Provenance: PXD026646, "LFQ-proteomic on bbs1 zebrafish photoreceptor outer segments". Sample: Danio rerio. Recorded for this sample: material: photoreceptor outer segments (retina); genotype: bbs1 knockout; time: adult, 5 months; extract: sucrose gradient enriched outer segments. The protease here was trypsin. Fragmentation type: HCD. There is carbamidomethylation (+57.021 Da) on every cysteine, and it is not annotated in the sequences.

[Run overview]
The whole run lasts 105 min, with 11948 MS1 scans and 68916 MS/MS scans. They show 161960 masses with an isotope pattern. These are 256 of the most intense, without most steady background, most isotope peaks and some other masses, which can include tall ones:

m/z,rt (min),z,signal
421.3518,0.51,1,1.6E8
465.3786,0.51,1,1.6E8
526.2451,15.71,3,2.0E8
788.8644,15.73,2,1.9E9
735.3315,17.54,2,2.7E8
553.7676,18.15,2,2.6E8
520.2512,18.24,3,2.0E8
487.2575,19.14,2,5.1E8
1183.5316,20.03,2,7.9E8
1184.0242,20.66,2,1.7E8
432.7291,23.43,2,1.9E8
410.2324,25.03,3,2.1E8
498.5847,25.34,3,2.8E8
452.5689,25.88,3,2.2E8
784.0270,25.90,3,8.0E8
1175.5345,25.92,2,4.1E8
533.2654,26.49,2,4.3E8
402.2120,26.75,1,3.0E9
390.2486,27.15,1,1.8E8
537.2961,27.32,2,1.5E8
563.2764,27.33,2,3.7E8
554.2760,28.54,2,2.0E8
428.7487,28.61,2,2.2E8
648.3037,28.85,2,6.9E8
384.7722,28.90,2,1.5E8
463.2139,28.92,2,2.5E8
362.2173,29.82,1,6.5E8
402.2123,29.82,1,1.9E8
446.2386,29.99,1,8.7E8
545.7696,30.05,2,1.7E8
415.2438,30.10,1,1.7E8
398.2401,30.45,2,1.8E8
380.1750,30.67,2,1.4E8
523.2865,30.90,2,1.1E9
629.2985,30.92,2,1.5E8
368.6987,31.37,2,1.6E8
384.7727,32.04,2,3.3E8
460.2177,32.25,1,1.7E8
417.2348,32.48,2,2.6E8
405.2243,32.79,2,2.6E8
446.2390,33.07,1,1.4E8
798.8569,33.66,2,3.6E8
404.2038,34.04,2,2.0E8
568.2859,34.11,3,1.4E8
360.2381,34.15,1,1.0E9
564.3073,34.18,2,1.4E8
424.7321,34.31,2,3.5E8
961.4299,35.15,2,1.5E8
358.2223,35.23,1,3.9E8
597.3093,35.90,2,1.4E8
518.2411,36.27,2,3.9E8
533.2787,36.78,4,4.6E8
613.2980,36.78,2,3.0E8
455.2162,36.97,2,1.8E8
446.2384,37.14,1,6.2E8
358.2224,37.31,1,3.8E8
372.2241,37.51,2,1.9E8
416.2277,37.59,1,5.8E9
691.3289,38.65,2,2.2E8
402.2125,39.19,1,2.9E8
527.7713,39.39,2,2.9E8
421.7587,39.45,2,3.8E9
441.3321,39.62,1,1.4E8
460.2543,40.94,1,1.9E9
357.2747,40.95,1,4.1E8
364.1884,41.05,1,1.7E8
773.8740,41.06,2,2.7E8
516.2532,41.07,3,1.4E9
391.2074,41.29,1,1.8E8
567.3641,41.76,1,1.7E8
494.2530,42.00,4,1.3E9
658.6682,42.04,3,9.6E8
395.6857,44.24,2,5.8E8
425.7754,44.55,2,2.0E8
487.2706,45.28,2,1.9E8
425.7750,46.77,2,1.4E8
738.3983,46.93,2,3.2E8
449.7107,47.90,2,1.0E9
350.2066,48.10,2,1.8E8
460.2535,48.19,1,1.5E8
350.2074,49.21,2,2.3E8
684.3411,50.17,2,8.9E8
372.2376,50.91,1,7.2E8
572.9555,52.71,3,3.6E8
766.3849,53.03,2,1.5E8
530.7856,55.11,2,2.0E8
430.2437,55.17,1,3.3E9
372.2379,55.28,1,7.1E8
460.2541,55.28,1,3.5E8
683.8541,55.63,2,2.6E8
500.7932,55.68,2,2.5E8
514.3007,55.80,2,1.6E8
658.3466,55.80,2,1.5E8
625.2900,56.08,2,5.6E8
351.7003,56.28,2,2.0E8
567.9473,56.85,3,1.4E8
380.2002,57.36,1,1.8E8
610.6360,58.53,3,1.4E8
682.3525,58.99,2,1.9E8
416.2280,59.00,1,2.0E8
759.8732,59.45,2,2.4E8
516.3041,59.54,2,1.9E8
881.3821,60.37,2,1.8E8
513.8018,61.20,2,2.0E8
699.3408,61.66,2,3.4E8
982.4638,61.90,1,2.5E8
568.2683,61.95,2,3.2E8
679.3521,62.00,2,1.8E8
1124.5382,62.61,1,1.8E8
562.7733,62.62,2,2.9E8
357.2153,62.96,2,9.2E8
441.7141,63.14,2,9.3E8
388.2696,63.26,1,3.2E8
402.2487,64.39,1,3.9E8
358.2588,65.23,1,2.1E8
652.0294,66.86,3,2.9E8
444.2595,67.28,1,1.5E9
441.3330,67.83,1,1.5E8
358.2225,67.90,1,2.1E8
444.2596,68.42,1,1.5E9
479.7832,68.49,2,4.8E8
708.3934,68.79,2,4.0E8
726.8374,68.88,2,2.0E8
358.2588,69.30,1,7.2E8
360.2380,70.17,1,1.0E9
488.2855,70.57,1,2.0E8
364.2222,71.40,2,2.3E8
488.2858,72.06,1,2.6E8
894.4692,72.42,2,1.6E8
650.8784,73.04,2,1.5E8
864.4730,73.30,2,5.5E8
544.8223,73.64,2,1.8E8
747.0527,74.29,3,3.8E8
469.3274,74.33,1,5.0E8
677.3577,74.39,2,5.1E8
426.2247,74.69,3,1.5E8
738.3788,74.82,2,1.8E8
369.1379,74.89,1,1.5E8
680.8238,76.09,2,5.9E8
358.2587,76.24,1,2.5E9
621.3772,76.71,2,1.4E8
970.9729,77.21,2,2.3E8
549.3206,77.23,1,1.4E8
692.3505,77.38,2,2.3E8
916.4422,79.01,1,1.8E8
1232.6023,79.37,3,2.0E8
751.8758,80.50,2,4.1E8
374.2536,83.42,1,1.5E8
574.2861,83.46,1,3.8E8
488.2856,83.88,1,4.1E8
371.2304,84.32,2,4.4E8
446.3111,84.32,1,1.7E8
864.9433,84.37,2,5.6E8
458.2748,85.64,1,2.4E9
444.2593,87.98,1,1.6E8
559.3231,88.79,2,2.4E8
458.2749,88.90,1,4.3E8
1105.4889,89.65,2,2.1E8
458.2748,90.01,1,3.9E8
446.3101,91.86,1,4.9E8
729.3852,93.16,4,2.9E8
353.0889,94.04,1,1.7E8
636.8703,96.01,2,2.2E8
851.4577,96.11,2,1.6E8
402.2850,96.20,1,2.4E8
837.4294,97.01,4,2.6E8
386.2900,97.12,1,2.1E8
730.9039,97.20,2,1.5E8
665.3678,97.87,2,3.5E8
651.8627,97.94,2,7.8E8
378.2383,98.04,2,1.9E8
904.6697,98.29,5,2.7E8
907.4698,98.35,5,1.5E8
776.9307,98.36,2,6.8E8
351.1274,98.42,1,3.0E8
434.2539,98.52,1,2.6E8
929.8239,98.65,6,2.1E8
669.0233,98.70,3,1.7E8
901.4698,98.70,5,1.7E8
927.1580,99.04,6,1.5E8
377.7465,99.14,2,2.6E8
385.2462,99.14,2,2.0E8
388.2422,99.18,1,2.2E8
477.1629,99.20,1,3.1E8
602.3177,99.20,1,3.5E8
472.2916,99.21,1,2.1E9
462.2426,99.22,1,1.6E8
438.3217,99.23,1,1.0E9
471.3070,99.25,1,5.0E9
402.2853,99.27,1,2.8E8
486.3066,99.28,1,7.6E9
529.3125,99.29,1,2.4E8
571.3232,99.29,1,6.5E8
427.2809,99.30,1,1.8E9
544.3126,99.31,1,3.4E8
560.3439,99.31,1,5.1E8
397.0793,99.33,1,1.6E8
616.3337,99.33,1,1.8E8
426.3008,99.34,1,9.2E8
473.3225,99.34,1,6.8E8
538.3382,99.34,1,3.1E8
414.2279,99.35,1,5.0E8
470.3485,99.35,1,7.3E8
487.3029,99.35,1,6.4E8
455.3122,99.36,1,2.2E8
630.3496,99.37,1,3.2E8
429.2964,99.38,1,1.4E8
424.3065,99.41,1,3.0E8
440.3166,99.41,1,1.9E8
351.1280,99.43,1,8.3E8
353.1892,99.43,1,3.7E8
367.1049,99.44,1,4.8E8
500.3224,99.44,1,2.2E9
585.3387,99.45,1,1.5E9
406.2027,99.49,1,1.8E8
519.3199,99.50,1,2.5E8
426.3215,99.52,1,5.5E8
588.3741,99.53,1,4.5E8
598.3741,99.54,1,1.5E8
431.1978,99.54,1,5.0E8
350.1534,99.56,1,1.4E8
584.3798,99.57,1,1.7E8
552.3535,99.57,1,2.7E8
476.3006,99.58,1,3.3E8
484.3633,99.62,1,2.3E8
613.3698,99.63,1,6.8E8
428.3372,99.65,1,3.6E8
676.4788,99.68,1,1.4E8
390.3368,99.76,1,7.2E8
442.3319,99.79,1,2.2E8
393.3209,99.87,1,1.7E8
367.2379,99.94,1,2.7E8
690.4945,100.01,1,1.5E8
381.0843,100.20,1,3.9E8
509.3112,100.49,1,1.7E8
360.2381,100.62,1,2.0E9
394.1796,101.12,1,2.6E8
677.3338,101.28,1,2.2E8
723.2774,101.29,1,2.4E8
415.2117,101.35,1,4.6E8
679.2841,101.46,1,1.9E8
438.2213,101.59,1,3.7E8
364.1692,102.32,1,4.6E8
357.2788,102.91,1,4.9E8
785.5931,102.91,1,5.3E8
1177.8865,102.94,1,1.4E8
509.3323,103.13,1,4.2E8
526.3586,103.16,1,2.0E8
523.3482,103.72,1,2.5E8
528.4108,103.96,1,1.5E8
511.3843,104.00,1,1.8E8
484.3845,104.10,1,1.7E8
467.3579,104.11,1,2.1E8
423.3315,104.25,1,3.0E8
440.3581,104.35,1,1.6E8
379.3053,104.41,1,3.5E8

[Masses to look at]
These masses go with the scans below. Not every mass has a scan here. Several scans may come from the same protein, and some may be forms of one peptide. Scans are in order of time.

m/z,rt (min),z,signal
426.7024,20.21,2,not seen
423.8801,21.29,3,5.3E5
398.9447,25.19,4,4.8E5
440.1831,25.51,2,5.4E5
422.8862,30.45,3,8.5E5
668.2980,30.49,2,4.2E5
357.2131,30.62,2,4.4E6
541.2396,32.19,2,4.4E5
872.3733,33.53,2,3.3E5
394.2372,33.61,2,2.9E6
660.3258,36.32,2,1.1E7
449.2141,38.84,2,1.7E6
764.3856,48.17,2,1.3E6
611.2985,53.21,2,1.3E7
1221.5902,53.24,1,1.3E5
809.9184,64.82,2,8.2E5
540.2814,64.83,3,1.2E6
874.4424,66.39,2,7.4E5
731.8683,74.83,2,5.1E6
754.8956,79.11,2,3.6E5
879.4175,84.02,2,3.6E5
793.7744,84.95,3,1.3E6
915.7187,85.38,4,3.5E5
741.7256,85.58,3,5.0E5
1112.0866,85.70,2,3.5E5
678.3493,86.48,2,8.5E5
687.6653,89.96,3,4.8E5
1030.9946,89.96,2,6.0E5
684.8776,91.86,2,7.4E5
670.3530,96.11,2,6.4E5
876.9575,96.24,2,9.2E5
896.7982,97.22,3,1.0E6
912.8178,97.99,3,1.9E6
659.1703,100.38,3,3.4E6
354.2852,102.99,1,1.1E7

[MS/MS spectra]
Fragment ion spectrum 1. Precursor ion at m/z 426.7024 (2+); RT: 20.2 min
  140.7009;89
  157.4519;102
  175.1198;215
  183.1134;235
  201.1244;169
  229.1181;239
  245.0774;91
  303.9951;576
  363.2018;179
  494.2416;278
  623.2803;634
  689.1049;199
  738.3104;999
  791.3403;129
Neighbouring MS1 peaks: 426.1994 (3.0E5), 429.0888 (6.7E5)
Fragment assignments:
| m/z | ion |
|---|---|
| 175.1198 | y1 |
| 363.2018 | y3 |
| 494.2416 | y4 |
| 623.2803 | y5 |
| 738.3104 | y6 |
| 229.1181 | b2 |
| 201.1244 | a2 |
| 245.0774 | int DE |
Putative peptide: IDEMSTR with an M+1 precursor, probability 99%
Source protein: Heat shock factor-binding protein 1 (hsbp1b, Q6PBV8)

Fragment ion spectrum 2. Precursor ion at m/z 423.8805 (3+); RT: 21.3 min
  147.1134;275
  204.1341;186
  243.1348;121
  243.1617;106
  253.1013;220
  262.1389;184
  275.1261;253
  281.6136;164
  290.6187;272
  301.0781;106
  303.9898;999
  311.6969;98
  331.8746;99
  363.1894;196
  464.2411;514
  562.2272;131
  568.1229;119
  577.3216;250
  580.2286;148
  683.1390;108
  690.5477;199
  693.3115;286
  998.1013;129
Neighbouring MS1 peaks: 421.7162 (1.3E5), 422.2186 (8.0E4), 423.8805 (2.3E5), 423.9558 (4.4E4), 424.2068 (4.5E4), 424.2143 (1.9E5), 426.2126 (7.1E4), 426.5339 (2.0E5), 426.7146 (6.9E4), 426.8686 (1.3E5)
Fragment assignments:
| m/z | ion |
|---|---|
| 147.1134 | y1 |
| 262.1389 | y2 |
| 363.1894 | y3 |
| 464.2411 | y4 |
| 577.3216 | y5 |
| 275.1261 | b2 |
| 580.2286 | b5 |
| 290.6187 | b5++ |
| 693.3115 | b6 |
| 253.1013 | b4-H2O++ |
| 562.2272 | b5-H2O |
| 281.6136 | b5-H2O++ |
Putative peptide: HHM[+15.9949]TGLITTDK, probability 99%
Source protein: BOS complex subunit NOMO1 (nomo, X1WEJ6)

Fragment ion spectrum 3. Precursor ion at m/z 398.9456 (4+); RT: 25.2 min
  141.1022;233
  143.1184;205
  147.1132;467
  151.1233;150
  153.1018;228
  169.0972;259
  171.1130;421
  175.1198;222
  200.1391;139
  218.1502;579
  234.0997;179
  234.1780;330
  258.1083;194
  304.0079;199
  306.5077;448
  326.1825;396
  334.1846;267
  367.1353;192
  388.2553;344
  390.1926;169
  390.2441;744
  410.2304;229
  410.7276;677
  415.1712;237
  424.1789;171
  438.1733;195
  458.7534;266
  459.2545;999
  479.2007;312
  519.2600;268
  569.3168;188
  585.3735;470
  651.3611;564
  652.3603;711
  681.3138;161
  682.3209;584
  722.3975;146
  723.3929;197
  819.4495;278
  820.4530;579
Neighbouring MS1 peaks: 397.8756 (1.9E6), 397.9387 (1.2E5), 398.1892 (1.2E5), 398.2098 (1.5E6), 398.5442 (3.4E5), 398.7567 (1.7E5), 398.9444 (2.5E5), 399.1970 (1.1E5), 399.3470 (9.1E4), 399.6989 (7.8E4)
Fragment assignments:
| m/z | ion |
|---|---|
| 147.1132 | y1 |
| 218.1502 | y2 |
| 388.2553 | y4 |
| 367.1353 | b4 |
| 438.1733 | b5 |
| 415.1712 | b9++ |
| 479.2007 | b10++ |
| 200.1391 | y2-H2O |
| 234.0997 | b3-H2O |
Putative peptide: GGHDAGS[-18.0106]QHQFTGIAK, probability 30% / GGHDAGSQHQFT[-18.0106]GIAK, probability 5% / none of these, probability 65%
Positional isomers that this scan does not fully resolve.
Source protein: Polycystin-2-like protein 1 isoform X1 (pkd2l1, A0A8N7UVH6), if the peptide is right

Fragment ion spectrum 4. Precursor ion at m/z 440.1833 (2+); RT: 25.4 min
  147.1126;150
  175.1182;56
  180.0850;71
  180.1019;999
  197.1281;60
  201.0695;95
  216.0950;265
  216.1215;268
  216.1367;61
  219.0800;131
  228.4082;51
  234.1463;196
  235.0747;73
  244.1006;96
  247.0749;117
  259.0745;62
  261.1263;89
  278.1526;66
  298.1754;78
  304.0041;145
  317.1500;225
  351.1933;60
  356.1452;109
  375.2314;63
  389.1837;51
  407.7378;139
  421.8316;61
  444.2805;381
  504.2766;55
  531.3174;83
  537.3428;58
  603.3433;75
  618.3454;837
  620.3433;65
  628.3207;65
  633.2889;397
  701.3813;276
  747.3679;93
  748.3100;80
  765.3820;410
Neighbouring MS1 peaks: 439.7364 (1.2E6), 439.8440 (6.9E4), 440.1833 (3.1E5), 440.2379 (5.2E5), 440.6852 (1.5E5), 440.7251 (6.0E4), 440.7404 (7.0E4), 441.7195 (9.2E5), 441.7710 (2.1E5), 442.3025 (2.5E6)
Fragment assignments:
| m/z | ion |
|---|---|
| 147.1126 | y1 |
| 278.1526 | y2 |
| 633.2889 | y5 |
| 317.1500 | y5++ |
| 748.3100 | y6 |
| 247.0749 | b2 |
| 261.1263 | y2-NH3 |
| 389.1837 | y3-H2O |
| 219.0800 | a2 |
Putative peptide: MDPEEMK, probability 90%
Source protein: Mitochondrial import receptor subunit TOM5 homolog (tomm5, F6NZ76)

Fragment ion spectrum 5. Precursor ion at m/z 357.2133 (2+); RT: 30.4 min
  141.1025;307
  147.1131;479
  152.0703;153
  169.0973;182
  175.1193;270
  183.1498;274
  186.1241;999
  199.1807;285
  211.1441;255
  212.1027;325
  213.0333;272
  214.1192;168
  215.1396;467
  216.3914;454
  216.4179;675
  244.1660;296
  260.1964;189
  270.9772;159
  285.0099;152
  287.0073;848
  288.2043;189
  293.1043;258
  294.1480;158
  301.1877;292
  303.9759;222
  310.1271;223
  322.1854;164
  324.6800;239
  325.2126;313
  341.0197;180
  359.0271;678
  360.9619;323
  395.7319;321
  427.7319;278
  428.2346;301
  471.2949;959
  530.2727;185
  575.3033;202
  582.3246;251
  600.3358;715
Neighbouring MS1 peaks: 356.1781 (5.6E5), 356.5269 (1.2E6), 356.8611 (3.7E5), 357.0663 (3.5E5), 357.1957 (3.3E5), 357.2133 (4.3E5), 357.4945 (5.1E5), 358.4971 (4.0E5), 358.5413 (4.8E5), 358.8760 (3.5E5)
Fragment assignments:
| m/z | ion |
|---|---|
| 147.1131 | y1 |
| 244.1660 | y2 |
| 301.1877 | y3 |
| 471.2949 | y5 |
| 600.3358 | y6 |
| 582.3246 | y6-H2O |
| 215.1396 | a2 |
Putative peptide: LEGLGPK, probability 95%
Source protein: Mitochondrial import receptor subunit TOM5 homolog (tomm5, F6NZ76)

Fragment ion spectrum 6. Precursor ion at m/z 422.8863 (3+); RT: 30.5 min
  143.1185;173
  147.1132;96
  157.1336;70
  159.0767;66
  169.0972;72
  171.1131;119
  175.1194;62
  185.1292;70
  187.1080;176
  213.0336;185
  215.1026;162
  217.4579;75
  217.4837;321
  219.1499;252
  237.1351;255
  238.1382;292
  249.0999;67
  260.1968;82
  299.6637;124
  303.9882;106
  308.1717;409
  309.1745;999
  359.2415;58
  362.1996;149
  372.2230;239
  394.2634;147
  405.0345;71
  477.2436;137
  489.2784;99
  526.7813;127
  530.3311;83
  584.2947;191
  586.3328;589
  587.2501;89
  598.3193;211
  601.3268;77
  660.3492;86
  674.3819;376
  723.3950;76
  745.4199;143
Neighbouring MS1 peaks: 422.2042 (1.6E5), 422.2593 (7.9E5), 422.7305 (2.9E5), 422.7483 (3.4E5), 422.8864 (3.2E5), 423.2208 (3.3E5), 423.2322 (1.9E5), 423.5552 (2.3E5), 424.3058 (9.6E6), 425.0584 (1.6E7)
Fragment assignments:
| m/z | ion |
|---|---|
| 175.1194 | y1 |
| 489.2784 | y5 |
| 586.3328 | y6 |
| 723.3950 | y7 |
| 362.1996 | y7++ |
| 477.2436 | y9++ |
| 526.7813 | y10++ |
| 584.2947 | y11++ |
| 215.1026 | b2 |
| 187.1080 | a2 |
Putative peptide: VDVTEHPGLSGR, probability 99%
Source protein: Thioredoxin-related transmembrane protein 1 (tmx1, F1Q6B4)

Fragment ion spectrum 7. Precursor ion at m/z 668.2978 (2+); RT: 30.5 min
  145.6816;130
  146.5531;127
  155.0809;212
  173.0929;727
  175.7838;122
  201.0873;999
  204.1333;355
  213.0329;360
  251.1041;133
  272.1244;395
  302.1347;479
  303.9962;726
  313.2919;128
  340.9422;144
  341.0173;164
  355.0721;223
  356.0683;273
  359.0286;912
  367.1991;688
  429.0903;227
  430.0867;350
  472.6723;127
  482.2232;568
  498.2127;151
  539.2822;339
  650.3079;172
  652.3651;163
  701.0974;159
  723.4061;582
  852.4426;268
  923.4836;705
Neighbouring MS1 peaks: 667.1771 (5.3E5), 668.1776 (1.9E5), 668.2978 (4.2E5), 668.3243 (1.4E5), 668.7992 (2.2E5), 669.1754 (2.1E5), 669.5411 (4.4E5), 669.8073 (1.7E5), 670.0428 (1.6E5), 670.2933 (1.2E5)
Fragment assignments: no ion series assigned
Putative peptide: unidentified

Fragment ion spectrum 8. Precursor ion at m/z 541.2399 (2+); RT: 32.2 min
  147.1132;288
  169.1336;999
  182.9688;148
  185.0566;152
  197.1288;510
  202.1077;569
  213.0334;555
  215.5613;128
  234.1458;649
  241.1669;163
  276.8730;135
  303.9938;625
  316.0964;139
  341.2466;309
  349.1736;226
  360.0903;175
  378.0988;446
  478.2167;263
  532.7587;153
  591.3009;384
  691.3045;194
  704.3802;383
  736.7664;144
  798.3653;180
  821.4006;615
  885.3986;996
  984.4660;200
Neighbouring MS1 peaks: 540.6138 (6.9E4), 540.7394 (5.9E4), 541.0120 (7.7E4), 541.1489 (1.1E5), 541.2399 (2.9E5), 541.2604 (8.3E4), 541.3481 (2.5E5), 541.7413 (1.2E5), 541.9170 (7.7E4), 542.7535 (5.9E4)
Fragment assignments:
| m/z | ion |
|---|---|
| 147.1132 | y1 |
| 234.1458 | y2 |
| 349.1736 | y3 |
| 478.2167 | y4 |
| 591.3009 | y5 |
| 704.3802 | y6 |
| 378.0988 | b3 |
| 360.0903 | b3-H2O |
Putative peptide: DDM[+15.9949]LLEDSK, probability 99%
Source protein: Elongin-B (elob, F1QF30)

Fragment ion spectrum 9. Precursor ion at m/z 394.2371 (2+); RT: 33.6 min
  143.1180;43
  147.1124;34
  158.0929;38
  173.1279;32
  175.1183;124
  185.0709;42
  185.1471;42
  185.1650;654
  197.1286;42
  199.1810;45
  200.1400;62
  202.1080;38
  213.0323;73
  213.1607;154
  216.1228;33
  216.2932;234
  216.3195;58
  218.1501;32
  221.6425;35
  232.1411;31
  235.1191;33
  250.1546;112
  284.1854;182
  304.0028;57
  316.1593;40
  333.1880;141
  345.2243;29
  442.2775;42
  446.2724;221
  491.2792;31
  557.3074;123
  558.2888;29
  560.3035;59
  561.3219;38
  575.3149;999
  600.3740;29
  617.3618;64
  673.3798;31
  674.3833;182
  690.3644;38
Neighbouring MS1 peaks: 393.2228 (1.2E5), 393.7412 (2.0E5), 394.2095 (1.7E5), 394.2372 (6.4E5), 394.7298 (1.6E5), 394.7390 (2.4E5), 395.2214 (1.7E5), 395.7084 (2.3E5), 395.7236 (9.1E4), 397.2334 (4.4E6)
Fragment assignments:
| m/z | ion |
|---|---|
| 175.1183 | y1 |
| 232.1411 | y2 |
| 333.1880 | y3 |
| 446.2724 | y4 |
| 575.3149 | y5 |
| 674.3833 | y6 |
| 213.1607 | b2 |
| 158.0929 | y1-NH3 |
| 316.1593 | y3-NH3 |
| 557.3074 | y5-H2O |
| 558.2888 | y5-NH3 |
| 185.1650 | a2 |
Putative peptide: LVEITGR, probability 99%
Source protein: BOS complex subunit NOMO1 (nomo, X1WEJ6)

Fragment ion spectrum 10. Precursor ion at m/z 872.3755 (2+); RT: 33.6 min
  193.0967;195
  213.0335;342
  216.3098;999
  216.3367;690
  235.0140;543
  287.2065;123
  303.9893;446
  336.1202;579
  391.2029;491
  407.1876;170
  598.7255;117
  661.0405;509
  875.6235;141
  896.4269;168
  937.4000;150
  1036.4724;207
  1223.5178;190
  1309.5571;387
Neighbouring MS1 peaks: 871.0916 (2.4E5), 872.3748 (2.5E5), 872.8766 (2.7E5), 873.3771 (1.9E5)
Fragment assignments:
| m/z | ion |
|---|---|
| 391.2029 | y3 |
| 937.4000 | y8 |
| 1036.4724 | y9 |
| 1309.5571 | y12 |
| 336.1202 | b3 |
| 193.0967 | a2 |
Putative peptide: GYDVSGEVQSDSEPM[+15.9949]K, probability 90%
Source protein: BOS complex subunit NOMO1 (nomo, X1WEJ6)

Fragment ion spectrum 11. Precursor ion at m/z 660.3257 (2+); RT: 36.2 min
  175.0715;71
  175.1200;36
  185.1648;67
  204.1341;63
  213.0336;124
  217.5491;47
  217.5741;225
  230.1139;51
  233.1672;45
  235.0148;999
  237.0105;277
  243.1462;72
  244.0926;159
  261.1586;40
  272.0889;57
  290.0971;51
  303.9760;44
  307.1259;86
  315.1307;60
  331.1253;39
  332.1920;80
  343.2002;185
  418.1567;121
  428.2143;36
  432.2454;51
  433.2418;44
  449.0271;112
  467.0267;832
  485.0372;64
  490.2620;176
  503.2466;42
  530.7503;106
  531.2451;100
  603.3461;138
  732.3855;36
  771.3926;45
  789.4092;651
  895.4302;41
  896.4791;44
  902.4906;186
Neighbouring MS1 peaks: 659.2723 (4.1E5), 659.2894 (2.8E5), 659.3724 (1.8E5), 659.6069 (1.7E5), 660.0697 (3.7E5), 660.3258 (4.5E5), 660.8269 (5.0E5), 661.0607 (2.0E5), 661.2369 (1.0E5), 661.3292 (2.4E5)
Fragment assignments:
| m/z | ion |
|---|---|
| 204.1341 | y2 |
| 732.3855 | y8 |
| 789.4092 | y9 |
| 175.0715 | b2 |
| 531.2451 | b5 |
| 771.3926 | y9-H2O |
| 503.2466 | a5 |
Putative peptide: SSEQVGVGLGSDGK, probability 90%
Source protein: GLI pathogenesis-related 2 (glipr2, A0A8M9QEP8)

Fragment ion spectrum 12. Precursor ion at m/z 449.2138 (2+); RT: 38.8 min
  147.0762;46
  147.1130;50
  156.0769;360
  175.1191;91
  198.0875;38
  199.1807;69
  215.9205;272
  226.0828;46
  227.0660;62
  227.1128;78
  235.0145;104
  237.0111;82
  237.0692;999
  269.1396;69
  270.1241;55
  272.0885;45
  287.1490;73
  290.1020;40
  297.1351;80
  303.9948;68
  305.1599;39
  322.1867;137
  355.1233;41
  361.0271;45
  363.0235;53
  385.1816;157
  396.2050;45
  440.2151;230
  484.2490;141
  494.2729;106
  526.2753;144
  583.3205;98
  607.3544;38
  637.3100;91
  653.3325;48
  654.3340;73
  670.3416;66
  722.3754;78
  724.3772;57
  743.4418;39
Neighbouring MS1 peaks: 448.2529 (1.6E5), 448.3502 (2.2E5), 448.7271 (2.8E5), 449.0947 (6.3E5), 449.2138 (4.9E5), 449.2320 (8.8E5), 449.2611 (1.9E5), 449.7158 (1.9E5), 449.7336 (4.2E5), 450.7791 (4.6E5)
Fragment assignments:
| m/z | ion |
|---|---|
| 175.1191 | y1 |
| 322.1867 | y2 |
| 526.2753 | y4 |
| 654.3340 | y5 |
| 385.1816 | y6++ |
| 305.1599 | y2-NH3 |
| 637.3100 | y5-NH3 |
| 226.0828 | b2-H2O |
| 227.0660 | b2-NH3 |
| 355.1233 | b3-NH3 |
Putative peptide: QDQGFFR, probability 99%
Source protein: BOS complex subunit NOMO1 (nomo, X1WEJ6)

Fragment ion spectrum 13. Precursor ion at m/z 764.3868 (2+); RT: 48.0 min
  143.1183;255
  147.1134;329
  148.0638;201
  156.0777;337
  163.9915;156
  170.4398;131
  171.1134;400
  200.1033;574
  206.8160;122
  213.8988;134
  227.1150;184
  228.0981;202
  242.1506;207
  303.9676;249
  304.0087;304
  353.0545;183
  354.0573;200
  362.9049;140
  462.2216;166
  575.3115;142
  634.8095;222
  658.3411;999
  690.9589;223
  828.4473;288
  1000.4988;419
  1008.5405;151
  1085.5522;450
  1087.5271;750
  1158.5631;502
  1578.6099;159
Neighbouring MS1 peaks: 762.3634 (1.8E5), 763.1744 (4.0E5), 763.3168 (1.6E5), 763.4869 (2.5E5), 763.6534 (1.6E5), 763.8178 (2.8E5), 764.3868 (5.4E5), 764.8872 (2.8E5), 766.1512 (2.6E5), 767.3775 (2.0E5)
Fragment assignments:
| m/z | ion |
|---|---|
| 147.1134 | y1 |
| 462.2216 | y4 |
| 658.3411 | y6 |
| 828.4473 | y8 |
| 1000.4988 | y10 |
| 1087.5271 | y11 |
| 1158.5631 | y12 |
| 171.1134 | b2 |
| 242.1506 | b3 |
| 634.8095 | y13-H2O++ |
| 143.1183 | a2 |
| 200.1033 | int AQ |
Putative peptide: GLAQASGDGLPVDEAK, probability 99%
Source protein: BOS complex subunit NOMO1 (nomo, X1WEJ6)

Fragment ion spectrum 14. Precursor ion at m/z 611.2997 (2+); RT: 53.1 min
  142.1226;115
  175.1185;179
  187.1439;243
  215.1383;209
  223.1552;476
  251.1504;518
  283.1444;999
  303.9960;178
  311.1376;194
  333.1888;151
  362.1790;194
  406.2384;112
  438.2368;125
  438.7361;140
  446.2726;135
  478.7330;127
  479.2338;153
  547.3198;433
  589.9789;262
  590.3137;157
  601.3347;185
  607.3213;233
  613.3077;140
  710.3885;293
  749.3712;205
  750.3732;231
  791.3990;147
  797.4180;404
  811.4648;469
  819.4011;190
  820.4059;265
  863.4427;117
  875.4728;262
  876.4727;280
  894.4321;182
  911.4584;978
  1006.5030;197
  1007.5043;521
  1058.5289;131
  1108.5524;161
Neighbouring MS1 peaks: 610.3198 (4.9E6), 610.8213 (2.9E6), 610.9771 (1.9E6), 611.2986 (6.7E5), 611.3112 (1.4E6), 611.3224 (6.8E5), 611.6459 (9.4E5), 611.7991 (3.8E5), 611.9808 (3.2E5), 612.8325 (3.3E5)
Fragment assignments:
| m/z | ion |
|---|---|
| 175.1185 | y1 |
| 333.1888 | y3 |
| 446.2726 | y4 |
| 547.3198 | y5 |
| 710.3885 | y6 |
| 797.4180 | y7 |
| 911.4584 | y8 |
| 1058.5289 | y9 |
| 311.1376 | b2 |
| 894.4321 | y8-NH3 |
| 283.1444 | a2 |
Putative peptide: YFNSYTITGR, probability 99%
Source protein: Polycystin-2-like protein 1 isoform X1 (pkd2l1, A0A8N7UVH6)

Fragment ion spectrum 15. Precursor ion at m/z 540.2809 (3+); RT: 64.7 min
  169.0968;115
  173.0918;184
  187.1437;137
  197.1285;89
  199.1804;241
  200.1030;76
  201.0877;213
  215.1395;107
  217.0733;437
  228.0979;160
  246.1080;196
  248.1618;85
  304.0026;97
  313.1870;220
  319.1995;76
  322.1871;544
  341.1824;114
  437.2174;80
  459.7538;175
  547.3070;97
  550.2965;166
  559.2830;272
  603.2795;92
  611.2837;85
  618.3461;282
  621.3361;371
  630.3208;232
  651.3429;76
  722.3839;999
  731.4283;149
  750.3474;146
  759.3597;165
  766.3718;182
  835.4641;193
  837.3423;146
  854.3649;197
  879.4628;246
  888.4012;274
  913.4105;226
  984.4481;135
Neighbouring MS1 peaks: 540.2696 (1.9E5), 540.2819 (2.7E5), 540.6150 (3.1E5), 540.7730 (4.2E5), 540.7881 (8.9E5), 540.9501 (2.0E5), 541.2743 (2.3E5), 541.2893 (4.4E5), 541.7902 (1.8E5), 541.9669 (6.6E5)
Fragment assignments:
| m/z | ion |
|---|---|
| 248.1618 | y2 |
| 319.1995 | y3 |
| 547.3070 | y5 |
| 618.3461 | y6 |
| 731.4283 | y7 |
| 559.2830 | b5 |
| 630.3208 | b6 |
| 759.3597 | b7 |
| 888.4012 | b8 |
Putative peptide: RSLSDAEELADLATK, probability 99%
Source protein: Nucleoside diphosphate kinase (nme3, A0AB13A8P8)
Likely also present: SGTITALDFR [z=2] - b3 246.1080, y2 322.1871, y3 437.2174, y4 550.2965, y5 621.3361, y6 722.3839, y7 835.4641

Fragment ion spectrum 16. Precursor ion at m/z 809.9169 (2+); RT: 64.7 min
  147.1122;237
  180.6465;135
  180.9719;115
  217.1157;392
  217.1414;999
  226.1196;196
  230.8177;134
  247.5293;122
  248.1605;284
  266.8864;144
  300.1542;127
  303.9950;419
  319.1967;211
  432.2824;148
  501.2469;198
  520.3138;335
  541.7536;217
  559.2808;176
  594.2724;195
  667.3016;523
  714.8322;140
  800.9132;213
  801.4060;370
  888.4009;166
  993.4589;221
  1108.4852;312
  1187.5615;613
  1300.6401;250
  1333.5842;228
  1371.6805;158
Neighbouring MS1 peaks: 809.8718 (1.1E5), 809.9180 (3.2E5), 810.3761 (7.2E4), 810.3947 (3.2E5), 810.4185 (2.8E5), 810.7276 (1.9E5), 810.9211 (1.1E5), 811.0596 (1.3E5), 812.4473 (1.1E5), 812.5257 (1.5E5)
Same neutral mass as scan 15, in a different charge state and at about the same time. Recurring here: that scan's b5, b8, y2 and y3.
Fragment assignments:
| m/z | ion |
|---|---|
| 147.1122 | y1 |
| 248.1605 | y2 |
| 319.1967 | y3 |
| 432.2824 | y4 |
| 559.2808 | b5 |
| 888.4009 | b8 |
| 501.2469 | b9++ |
| 1187.5615 | b11 |
| 594.2724 | b11++ |
| 1300.6401 | b12 |
| 1371.6805 | b13 |
| 800.9132 | p-H2O++ |
| 801.4060 | p-NH3++ |
| 300.1542 | int LAD |
Putative peptide: RSLSDAEELADLATK, probability 99%
Source protein: Nucleoside diphosphate kinase (nme3, A0AB13A8P8)

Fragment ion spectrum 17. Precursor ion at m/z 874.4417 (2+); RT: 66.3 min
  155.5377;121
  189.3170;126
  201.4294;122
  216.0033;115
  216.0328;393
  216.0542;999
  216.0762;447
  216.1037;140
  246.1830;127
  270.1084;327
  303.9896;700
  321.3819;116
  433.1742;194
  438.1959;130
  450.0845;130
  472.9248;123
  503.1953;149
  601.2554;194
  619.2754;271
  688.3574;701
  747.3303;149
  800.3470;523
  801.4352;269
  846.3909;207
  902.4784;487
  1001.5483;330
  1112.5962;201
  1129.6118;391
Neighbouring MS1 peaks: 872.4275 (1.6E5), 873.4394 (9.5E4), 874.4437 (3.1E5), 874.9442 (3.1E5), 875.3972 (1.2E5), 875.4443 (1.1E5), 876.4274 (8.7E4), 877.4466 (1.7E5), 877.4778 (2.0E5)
Fragment assignments:
| m/z | ion |
|---|---|
| 246.1830 | y2 |
| 688.3574 | y6 |
| 801.4352 | y7 |
| 902.4784 | y8 |
| 1001.5483 | y9 |
| 1129.6118 | y10 |
| 270.1084 | b3 |
| 433.1742 | b4 |
| 619.2754 | b6 |
| 747.3303 | b7 |
| 846.3909 | b8 |
| 1112.5962 | y10-NH3 |
| 601.2554 | b6-H2O |
Putative peptide: PGDYSVQVTLPESEVK, probability 99%
Source protein: BOS complex subunit NOMO1 (nomo, X1WEJ6)

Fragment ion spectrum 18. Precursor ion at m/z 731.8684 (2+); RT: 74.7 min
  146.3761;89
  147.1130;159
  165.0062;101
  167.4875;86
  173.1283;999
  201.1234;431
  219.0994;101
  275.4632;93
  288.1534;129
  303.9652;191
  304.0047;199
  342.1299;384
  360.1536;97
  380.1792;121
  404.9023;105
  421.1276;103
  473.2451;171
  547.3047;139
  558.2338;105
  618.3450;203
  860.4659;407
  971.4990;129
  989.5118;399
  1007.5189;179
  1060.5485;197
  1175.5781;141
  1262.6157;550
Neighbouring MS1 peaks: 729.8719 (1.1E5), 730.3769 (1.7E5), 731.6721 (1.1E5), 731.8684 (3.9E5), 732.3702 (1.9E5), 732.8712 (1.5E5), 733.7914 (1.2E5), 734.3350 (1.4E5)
Fragment assignments:
| m/z | ion |
|---|---|
| 147.1130 | y1 |
| 547.3047 | y5 |
| 618.3450 | y6 |
| 860.4659 | y8 |
| 989.5118 | y9 |
| 1060.5485 | y10 |
| 1175.5781 | y11 |
| 1262.6157 | y12 |
| 201.1234 | b2 |
| 288.1534 | b3 |
| 971.4990 | y9-H2O |
| 173.1283 | a2 |
Putative peptide: SLSDAEELADLATK, probability 99%
Source protein: Nucleoside diphosphate kinase (nme3, A0AB13A8P8)

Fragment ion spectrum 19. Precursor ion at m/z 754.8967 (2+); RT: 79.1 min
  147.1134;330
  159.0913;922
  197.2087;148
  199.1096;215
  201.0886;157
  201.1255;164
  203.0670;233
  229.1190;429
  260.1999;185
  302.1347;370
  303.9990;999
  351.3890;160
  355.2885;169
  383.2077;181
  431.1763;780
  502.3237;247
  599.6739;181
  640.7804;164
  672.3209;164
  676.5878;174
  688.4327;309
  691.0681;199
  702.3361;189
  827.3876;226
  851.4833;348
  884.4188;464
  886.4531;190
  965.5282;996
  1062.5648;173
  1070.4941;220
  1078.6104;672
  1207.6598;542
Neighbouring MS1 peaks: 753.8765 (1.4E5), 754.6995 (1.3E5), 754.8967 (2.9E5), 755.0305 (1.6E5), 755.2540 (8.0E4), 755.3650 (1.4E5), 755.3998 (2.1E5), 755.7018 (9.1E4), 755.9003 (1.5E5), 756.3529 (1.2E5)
Fragment assignments:
| m/z | ion |
|---|---|
| 147.1134 | y1 |
| 260.1999 | y2 |
| 502.3237 | y4 |
| 688.4327 | y6 |
| 851.4833 | y7 |
| 965.5282 | y8 |
| 1078.6104 | y9 |
| 1207.6598 | y10 |
| 203.0670 | b2 |
| 302.1347 | b3 |
| 431.1763 | b4 |
| 201.1255 | int VE-CO |
| 229.1190 | int VE |
Putative peptide: SDVEINYSVIEIK, probability 99%
Source protein: BOS complex subunit NOMO1 (nomo, X1WEJ6)

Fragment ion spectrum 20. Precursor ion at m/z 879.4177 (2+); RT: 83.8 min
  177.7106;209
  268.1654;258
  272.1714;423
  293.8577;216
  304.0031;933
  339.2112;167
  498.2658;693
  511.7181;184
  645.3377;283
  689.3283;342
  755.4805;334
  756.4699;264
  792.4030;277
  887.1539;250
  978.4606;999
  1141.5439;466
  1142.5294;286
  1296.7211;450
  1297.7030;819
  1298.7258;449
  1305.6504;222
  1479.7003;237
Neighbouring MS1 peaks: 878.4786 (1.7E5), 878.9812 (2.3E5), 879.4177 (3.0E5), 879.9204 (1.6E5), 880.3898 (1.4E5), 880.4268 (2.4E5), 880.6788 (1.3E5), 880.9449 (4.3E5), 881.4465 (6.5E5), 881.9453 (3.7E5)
Fragment assignments:
| m/z | ion |
|---|---|
| 272.1714 | y2 |
| 498.2658 | y4 |
| 645.3377 | y5 |
| 792.4030 | y6 |
| 978.4606 | y8 |
| 1141.5439 | y9 |
Putative peptide: IFNNQYGEFFPEPR, probability 90%
Source protein: Tryptophan--tRNA ligase, mitochondrial isoform X1 (wars2, A0AC58GDY4)

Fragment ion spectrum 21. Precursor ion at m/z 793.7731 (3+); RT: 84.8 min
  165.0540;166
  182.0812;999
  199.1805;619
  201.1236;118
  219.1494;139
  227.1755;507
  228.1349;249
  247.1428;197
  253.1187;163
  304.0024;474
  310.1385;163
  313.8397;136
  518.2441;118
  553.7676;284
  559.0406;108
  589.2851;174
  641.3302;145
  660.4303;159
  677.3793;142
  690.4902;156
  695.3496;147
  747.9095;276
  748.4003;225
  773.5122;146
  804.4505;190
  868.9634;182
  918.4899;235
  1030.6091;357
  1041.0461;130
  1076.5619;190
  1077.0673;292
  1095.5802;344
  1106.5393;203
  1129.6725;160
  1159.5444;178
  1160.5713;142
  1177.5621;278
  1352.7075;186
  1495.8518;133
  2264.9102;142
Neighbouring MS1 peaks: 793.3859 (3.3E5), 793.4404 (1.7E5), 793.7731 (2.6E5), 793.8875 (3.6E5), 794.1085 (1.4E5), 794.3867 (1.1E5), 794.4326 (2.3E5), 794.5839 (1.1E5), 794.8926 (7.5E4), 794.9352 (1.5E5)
Fragment assignments:
| m/z | ion |
|---|---|
| 1095.5802 | y10 |
| 1352.7075 | y13 |
| 747.9095 | y15++ |
| 804.4505 | y16++ |
| 868.9634 | y17++ |
| 918.4899 | y18++ |
| 1041.0461 | y21++ |
| 1076.5619 | y22++ |
| 227.1755 | b2 |
| 199.1805 | a2 |
| 1077.0673 | y22++ isotope |
Putative peptide: ILAGSTVEIAAASVGDQHLVTAVR with an M+1 precursor, probability 90%
Source protein: Uncharacterized protein mgarpb (mgarpb, A0A8M1RSA4)

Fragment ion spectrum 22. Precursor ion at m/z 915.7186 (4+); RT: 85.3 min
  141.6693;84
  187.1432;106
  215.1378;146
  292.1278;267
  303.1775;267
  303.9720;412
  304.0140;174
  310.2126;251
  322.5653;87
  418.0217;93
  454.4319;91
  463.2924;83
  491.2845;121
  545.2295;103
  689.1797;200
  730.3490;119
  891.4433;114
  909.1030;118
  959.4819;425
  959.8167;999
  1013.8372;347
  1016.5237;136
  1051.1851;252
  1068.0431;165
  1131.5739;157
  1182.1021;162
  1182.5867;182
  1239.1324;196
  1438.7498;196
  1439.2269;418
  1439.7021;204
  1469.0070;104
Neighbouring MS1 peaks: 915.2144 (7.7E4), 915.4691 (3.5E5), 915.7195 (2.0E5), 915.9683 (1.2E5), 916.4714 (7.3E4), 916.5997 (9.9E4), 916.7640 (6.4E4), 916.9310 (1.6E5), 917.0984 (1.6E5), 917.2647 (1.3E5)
Fragment assignments:
| m/z | ion |
|---|---|
| 303.1775 | y2 |
| 730.3490 | y6 |
| 1016.5237 | y18++ |
| 1131.5739 | y20++ |
| 1182.1021 | y21++ |
| 959.4819 | y26+++ |
| 1013.8372 | y27+++ |
| 215.1378 | b2 |
| 491.2845 | b4 |
| 310.2126 | b3-H2O |
| 187.1432 | a2 |
| 463.2924 | a4 |
| 959.8167 | y26+++ isotope |
Putative peptide: ITIYQYPSTDITETGEEITRPHIVGIQSPDQR with an M+2 precursor, probability 90%
Source protein: Evolutionarily conserved signaling intermediate in Toll pathway, mitochondrial (ecsit, Q08CK1)

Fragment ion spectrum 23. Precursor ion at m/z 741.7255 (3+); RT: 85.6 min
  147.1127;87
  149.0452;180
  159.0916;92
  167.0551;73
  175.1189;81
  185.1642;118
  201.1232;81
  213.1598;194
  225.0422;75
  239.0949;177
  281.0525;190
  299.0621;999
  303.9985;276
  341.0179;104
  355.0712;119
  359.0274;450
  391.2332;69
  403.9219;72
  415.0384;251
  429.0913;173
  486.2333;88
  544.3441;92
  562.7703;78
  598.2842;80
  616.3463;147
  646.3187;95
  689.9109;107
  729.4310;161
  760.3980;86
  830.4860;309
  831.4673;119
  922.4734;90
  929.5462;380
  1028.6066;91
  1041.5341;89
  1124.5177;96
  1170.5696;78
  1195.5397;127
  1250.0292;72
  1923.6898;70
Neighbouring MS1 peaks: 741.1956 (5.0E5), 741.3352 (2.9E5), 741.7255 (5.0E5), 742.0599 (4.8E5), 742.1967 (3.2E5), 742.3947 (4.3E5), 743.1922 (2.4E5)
Fragment assignments:
| m/z | ion |
|---|---|
| 147.1127 | y1 |
| 616.3463 | y5 |
| 729.4310 | y6 |
| 830.4860 | y7 |
| 929.5462 | y8 |
| 1028.6066 | y9 |
| 213.1598 | b2 |
| 1124.5177 | b12 |
| 1195.5397 | b13 |
| 185.1642 | a2 |
Putative peptide: VLNGPDGEGVADAVVTLNNQIK, probability 90%
Source protein: BOS complex subunit NOMO1 (nomo, X1WEJ6)

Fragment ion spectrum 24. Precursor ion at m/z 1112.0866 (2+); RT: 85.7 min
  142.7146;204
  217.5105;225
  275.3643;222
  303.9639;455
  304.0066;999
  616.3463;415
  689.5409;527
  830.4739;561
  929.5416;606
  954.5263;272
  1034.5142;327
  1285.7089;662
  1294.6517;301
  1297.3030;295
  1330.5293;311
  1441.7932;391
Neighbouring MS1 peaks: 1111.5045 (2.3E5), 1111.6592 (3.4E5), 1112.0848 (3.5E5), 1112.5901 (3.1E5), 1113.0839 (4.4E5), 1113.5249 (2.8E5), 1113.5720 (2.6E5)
The same neutral mass as scan 23, in a different charge state and at about the same time. The peaks in common include that scan's y5, y7 and y8.
Fragment assignments:
| m/z | ion |
|---|---|
| 616.3463 | y5 |
| 830.4739 | y7 |
| 929.5416 | y8 |
| 1285.7089 | y12 |
| 1441.7932 | y14 |
| 1294.6517 | b14 |
Putative peptide: VLNGPDGEGVADAVVTLNNQIK, probability 60% / none of these, probability 40%
Source protein: BOS complex subunit NOMO1 (nomo, X1WEJ6), if the peptide is right

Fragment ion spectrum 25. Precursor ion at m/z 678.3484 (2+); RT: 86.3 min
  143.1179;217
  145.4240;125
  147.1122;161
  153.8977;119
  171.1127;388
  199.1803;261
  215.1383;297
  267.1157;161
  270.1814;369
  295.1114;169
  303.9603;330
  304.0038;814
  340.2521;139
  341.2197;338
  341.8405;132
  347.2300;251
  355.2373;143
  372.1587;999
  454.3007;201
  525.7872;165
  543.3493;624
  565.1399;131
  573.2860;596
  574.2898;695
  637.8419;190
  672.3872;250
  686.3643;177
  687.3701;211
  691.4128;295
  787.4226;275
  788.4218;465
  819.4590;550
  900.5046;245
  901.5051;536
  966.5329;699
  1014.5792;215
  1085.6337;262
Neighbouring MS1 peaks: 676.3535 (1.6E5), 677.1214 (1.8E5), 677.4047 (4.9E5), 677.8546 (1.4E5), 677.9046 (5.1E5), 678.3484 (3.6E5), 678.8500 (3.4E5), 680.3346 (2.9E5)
Fragment assignments:
| m/z | ion |
|---|---|
| 147.1122 | y1 |
| 347.2300 | y3 |
| 543.3493 | y5 |
| 672.3872 | y6 |
| 819.4590 | y7 |
| 966.5329 | y8 |
| 372.1587 | b3-H2O |
| 215.1383 | a2 |
Putative peptide: ELM[+15.9949]FFEPVTVK, probability 99%
Source protein: BOS complex subunit NOMO1 (nomo, X1WEJ6)
Likely also present: AVVALLTIPEAEK [z=2] - b2 171.1127, b3 270.1814, b4 341.2197, b5 454.3007, y5 573.2860, y7 787.4226, y8 900.5046

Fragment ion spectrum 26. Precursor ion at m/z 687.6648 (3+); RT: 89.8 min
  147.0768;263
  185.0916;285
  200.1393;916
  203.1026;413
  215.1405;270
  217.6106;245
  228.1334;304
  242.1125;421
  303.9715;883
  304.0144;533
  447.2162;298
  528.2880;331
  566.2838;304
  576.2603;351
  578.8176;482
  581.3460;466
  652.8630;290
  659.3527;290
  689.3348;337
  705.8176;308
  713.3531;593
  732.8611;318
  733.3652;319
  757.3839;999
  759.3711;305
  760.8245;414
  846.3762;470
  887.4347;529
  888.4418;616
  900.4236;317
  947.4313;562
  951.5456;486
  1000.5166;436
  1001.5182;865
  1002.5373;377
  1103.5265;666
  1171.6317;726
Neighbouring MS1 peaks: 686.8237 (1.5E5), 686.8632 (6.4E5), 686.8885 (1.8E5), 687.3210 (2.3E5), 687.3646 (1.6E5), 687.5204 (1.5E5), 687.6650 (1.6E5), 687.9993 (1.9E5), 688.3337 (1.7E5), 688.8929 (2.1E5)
Fragment assignments:
| m/z | ion |
|---|---|
| 447.2162 | y4 |
| 576.2603 | y5 |
| 689.3348 | y6 |
| 947.4313 | y8 |
| 1103.5265 | y10 |
| 228.1334 | b2 |
| 759.3711 | b7 |
| 887.4347 | b8 |
| 200.1393 | a2 |
Putative peptide: NIADLMTQAGVEEIEGENK, probability 90%
Source protein: Heat shock factor-binding protein 1 (hsbp1b, Q6PBV8)

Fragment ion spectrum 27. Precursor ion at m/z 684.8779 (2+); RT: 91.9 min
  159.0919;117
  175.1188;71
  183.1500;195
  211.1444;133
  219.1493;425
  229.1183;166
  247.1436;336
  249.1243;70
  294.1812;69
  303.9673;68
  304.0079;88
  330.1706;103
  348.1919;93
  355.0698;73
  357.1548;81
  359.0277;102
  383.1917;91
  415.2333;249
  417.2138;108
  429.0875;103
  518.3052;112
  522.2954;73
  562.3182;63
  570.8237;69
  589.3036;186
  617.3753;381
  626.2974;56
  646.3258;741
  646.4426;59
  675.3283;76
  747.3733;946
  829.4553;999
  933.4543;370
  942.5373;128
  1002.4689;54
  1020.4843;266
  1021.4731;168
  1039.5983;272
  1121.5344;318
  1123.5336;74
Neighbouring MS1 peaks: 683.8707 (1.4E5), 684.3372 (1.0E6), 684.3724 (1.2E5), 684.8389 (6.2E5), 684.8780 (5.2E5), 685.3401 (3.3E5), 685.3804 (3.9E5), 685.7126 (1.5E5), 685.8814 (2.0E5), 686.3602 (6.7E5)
Fragment assignments:
| m/z | ion |
|---|---|
| 175.1188 | y1 |
| 518.3052 | y4 |
| 617.3753 | y5 |
| 829.4553 | y7 |
| 415.2333 | y7++ |
| 942.5373 | y8 |
| 1039.5983 | y9 |
| 570.8237 | y10++ |
| 229.1183 | b2 |
| 330.1706 | b3 |
| 562.3182 | y10-NH3++ |
| 522.2954 | b5-H2O |
Putative peptide: LDTPLPDVPFVR, probability 99%
Source protein: Cytochrome c oxidase subunit 4 (cox4i1l, F1R6I1)
Likely also present: VFTSWTGGGAAASR [z=2] - b2 247.1436, b3 348.1919, y7 589.3036, y8 646.3258, y9 747.3733, y10 933.4543, y11 1020.4843, y12 1121.5344

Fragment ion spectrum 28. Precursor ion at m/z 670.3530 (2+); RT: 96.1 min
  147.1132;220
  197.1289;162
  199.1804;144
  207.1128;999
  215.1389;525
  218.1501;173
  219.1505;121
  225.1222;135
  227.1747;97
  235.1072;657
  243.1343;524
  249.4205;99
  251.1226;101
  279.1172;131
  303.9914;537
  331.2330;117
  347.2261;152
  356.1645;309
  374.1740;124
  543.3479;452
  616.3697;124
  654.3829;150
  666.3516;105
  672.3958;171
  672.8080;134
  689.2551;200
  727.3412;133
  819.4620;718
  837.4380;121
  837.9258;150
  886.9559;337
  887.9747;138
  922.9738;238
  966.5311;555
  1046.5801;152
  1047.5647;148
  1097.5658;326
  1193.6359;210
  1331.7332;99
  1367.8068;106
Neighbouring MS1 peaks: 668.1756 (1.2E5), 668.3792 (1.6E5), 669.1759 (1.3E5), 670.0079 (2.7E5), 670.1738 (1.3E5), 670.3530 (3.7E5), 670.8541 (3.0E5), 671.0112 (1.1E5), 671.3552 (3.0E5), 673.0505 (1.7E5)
Against scan 25, the neutral mass is about 15.99 Da lighter. Shared peaks include scan 25's y1, y3, y5, y6, y7 and y8.
Fragment assignments:
| m/z | ion |
|---|---|
| 147.1132 | y1 |
| 347.2261 | y3 |
| 543.3479 | y5 |
| 672.3958 | y6 |
| 819.4620 | y7 |
| 966.5311 | y8 |
| 1097.5658 | y9 |
| 243.1343 | b2 |
| 374.1740 | b3 |
| 654.3829 | y6-H2O |
| 1193.6359 | y10-NH3 |
| 225.1222 | b2-H2O |
| 356.1645 | b3-H2O |
| 215.1389 | a2 |
| 197.1289 | int PV |
| 251.1226 | int MF-CO |
| 279.1172 | int MF |
Putative peptide: ELMFFEPVTVK, probability 99%
Source protein: BOS complex subunit NOMO1 (nomo, X1WEJ6)

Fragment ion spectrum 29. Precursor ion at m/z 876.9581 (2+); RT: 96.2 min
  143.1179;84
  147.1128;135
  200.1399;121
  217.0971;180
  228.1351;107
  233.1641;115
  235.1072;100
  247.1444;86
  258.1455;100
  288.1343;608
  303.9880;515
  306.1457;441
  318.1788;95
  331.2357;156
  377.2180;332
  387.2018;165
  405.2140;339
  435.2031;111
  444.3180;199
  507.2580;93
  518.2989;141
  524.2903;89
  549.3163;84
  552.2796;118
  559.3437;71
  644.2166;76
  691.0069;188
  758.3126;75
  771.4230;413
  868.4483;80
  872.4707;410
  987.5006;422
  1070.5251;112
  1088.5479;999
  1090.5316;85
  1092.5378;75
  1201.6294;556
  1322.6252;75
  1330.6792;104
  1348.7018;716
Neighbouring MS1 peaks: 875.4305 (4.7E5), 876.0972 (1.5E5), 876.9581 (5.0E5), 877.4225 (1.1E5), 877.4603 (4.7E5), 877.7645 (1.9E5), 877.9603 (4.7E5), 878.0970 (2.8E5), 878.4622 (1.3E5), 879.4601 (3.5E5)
Fragment assignments:
| m/z | ion |
|---|---|
| 147.1128 | y1 |
| 331.2357 | y3 |
| 444.3180 | y4 |
| 559.3437 | y5 |
| 771.4230 | y7 |
| 872.4707 | y8 |
| 987.5006 | y9 |
| 1088.5479 | y10 |
| 1201.6294 | y11 |
| 1348.7018 | y12 |
| 235.1072 | b2 |
| 306.1457 | b3 |
| 405.2140 | b4 |
| 552.2796 | b5 |
| 1070.5251 | y10-H2O |
| 1330.6792 | y12-H2O |
| 217.0971 | b2-H2O |
| 288.1343 | b3-H2O |
| 387.2018 | b4-H2O |
| 377.2180 | a4 |
| 524.2903 | a5 |
| 868.4483 | p-NH3++ |
| 247.1444 | int VF |
| 258.1455 | int SAV |
| 318.1788 | int AVF |
Putative peptide: FSAVFLTDTPDDIALK, probability 99%
Source protein: Tryptophan--tRNA ligase, mitochondrial isoform X1 (wars2, A0AC58GDY4)

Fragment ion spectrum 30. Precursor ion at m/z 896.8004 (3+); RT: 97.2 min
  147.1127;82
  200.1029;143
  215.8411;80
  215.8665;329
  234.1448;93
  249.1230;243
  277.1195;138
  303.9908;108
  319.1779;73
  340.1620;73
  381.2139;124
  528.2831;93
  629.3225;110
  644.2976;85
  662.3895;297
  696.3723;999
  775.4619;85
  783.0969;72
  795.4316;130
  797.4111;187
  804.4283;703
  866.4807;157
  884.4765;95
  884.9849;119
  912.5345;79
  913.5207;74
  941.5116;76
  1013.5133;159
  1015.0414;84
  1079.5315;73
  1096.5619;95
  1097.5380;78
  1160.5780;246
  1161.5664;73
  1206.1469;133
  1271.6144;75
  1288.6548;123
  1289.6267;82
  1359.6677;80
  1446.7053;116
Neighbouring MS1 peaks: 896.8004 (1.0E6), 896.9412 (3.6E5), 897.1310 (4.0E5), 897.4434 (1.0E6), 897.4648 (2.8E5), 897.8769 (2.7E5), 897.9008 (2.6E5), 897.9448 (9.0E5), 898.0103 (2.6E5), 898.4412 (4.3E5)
Fragment assignments:
| m/z | ion |
|---|---|
| 147.1127 | y1 |
| 662.3895 | y6 |
| 775.4619 | y7 |
| 912.5345 | y8 |
| 884.4765 | y16++ |
| 1206.1469 | y22++ |
| 804.4283 | y22+++ |
| 277.1195 | b2 |
| 1013.5133 | b18++ |
| 1160.5780 | b21-NH3++ |
| 249.1230 | a2 |
| 884.9849 | y16++ isotope |
Putative peptide: FEPSAQM[+15.9949]ITVEEGQVLHIPITGFK with an M+1 precursor, probability 85% / none of these, probability 15%
Source protein: BOS complex subunit NOMO1 (nomo, X1WEJ6)

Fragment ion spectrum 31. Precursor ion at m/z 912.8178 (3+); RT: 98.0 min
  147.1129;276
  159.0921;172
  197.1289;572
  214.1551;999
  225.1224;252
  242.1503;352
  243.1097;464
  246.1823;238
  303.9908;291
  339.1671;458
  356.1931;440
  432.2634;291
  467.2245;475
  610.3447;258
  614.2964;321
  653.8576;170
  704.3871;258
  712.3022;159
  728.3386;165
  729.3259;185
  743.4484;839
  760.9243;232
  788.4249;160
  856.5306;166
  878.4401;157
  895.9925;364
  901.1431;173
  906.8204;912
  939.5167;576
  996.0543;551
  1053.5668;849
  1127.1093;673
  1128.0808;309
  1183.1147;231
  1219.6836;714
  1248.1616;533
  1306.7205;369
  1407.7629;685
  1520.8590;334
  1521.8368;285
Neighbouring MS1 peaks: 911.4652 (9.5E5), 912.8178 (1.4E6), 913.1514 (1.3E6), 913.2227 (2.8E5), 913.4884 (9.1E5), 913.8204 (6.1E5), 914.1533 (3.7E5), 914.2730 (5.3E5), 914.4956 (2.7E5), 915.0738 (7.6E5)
Fragment assignments:
| m/z | ion |
|---|---|
| 147.1129 | y1 |
| 246.1823 | y2 |
| 432.2634 | y3 |
| 743.4484 | y6 |
| 856.5306 | y7 |
| 1219.6836 | y10 |
| 610.3447 | y10++ |
| 1306.7205 | y11 |
| 653.8576 | y11++ |
| 1407.7629 | y12 |
| 704.3871 | y12++ |
| 1520.8590 | y13 |
| 760.9243 | y13++ |
| 895.9925 | y16++ |
| 939.5167 | y17++ |
| 996.0543 | y18++ |
| 1053.5668 | y19++ |
| 1127.1093 | y20++ |
| 1248.1616 | y22++ |
| 242.1503 | b2 |
| 356.1931 | b3 |
| 225.1224 | b2-NH3 |
| 339.1671 | b3-NH3 |
| 467.2245 | b4-NH3 |
| 614.2964 | b5-NH3 |
| 728.3386 | b6-H2O |
| 729.3259 | b6-NH3 |
| 214.1551 | a2 |
| 906.8204 | p-H2O+++ |
| 243.1097 | int NQ |
| 159.0921 | imm. W |
Putative peptide: QINQFDLSGNVITSPEHLPTLWVK, probability 99%
Source protein: BOS complex subunit NOMO1 (nomo, X1WEJ6)

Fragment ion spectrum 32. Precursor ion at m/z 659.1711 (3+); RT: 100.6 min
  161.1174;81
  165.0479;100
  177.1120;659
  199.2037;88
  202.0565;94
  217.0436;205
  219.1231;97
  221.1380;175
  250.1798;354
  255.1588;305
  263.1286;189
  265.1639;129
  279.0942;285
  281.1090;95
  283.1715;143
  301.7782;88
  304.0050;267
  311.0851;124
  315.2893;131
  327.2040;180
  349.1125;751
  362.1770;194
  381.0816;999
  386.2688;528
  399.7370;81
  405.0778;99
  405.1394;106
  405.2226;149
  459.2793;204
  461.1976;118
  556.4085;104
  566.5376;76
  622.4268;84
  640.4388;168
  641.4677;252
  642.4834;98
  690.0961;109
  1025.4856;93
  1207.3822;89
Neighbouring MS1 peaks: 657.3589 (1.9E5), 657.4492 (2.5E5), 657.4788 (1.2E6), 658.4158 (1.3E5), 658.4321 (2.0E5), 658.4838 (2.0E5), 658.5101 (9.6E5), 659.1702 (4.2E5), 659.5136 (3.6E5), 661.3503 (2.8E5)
Fragment assignments: no ion series assigned
Putative peptide: no confident match

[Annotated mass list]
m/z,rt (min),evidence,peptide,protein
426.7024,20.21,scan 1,IDEMSTR with an M+1 precursor,hsbp1b
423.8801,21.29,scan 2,HHM[+15.9949]TGLITTDK,nomo
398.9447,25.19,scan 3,GGHDAGS[-18.0106]QHQFTGIAK (only a guess),"pkd2l1, if the peptide is right"
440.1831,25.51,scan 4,MDPEEMK,tomm5
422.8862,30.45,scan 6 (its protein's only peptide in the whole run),VDVTEHPGLSGR,tmx1 (rests on one peptide)
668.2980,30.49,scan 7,no label,-
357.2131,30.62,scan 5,LEGLGPK,tomm5
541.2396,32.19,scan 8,DDM[+15.9949]LLEDSK,elob
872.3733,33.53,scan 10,GYDVSGEVQSDSEPM[+15.9949]K,nomo
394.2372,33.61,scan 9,LVEITGR,nomo
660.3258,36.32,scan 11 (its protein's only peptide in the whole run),SSEQVGVGLGSDGK,glipr2 (rests on one peptide)
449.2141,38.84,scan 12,QDQGFFR,nomo
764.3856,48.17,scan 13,GLAQASGDGLPVDEAK,nomo
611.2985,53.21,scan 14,YFNSYTITGR,pkd2l1
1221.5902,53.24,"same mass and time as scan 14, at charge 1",YFNSYTITGR,pkd2l1
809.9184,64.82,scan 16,RSLSDAEELADLATK,nme3
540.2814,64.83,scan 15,RSLSDAEELADLATK,nme3
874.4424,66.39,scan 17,PGDYSVQVTLPESEVK,nomo
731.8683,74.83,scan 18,SLSDAEELADLATK,nme3
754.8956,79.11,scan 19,SDVEINYSVIEIK,nomo
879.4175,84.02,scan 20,IFNNQYGEFFPEPR,wars2
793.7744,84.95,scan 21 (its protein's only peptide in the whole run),ILAGSTVEIAAASVGDQHLVTAVR with an M+1 precursor,mgarpb (rests on one peptide)
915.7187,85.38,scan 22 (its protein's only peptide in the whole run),ITIYQYPSTDITETGEEITRPHIVGIQSPDQR with an M+2 precursor,ecsit (rests on one peptide)
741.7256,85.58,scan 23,VLNGPDGEGVADAVVTLNNQIK,nomo
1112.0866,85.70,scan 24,VLNGPDGEGVADAVVTLNNQIK (uncertain),"nomo, if the peptide is right"
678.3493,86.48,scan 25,ELM[+15.9949]FFEPVTVK,nomo
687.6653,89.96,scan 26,NIADLMTQAGVEEIEGENK,hsbp1b
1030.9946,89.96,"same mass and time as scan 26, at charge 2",NIADLMTQAGVEEIEGENK,hsbp1b
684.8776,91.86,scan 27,LDTPLPDVPFVR,cox4i1l
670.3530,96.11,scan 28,ELMFFEPVTVK,nomo
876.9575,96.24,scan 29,FSAVFLTDTPDDIALK,wars2
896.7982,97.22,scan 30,FEPSAQM[+15.9949]ITVEEGQVLHIPITGFK with an M+1 precursor,nomo
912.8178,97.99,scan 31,QINQFDLSGNVITSPEHLPTLWVK,nomo
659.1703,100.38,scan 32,no label,-
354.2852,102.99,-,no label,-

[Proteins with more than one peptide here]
- Scans 1 and 26: 2 peptides of Heat shock factor-binding protein 1 (hsbp1b, Q6PBV8). These scans cover residues 38-44 and 51-69 of its 76 residues.
- Scans 2, 9, 10, 12, 13, 17, 19, 23, 25, 28, 30 and 31: 11 peptides of BOS complex subunit NOMO1 (nomo, X1WEJ6). These scans cover residues 36-48, 207-222, 326-347, 373-383, 429-435, 451-466, 658-668, 778-784, 921-944, 1039-1062 and 1182-1197 of its 1208 residues. Scan 24 may belong here too.
- Scans 4 and 5: 2 peptides of Mitochondrial import receptor subunit TOM5 homolog (tomm5, F6NZ76). These scans cover residues 4-17 of its 51 residues.
- Scans 15, 16 and 18: 2 peptides of Nucleoside diphosphate kinase (nme3, A0AB13A8P8). These scans cover residues 5-19 of its 180 residues.
- Scans 20 and 29: 2 peptides of Tryptophan--tRNA ligase, mitochondrial isoform X1 (wars2, A0AC58GDY4). These scans cover residues 244-257 and 284-299 of its 409 residues.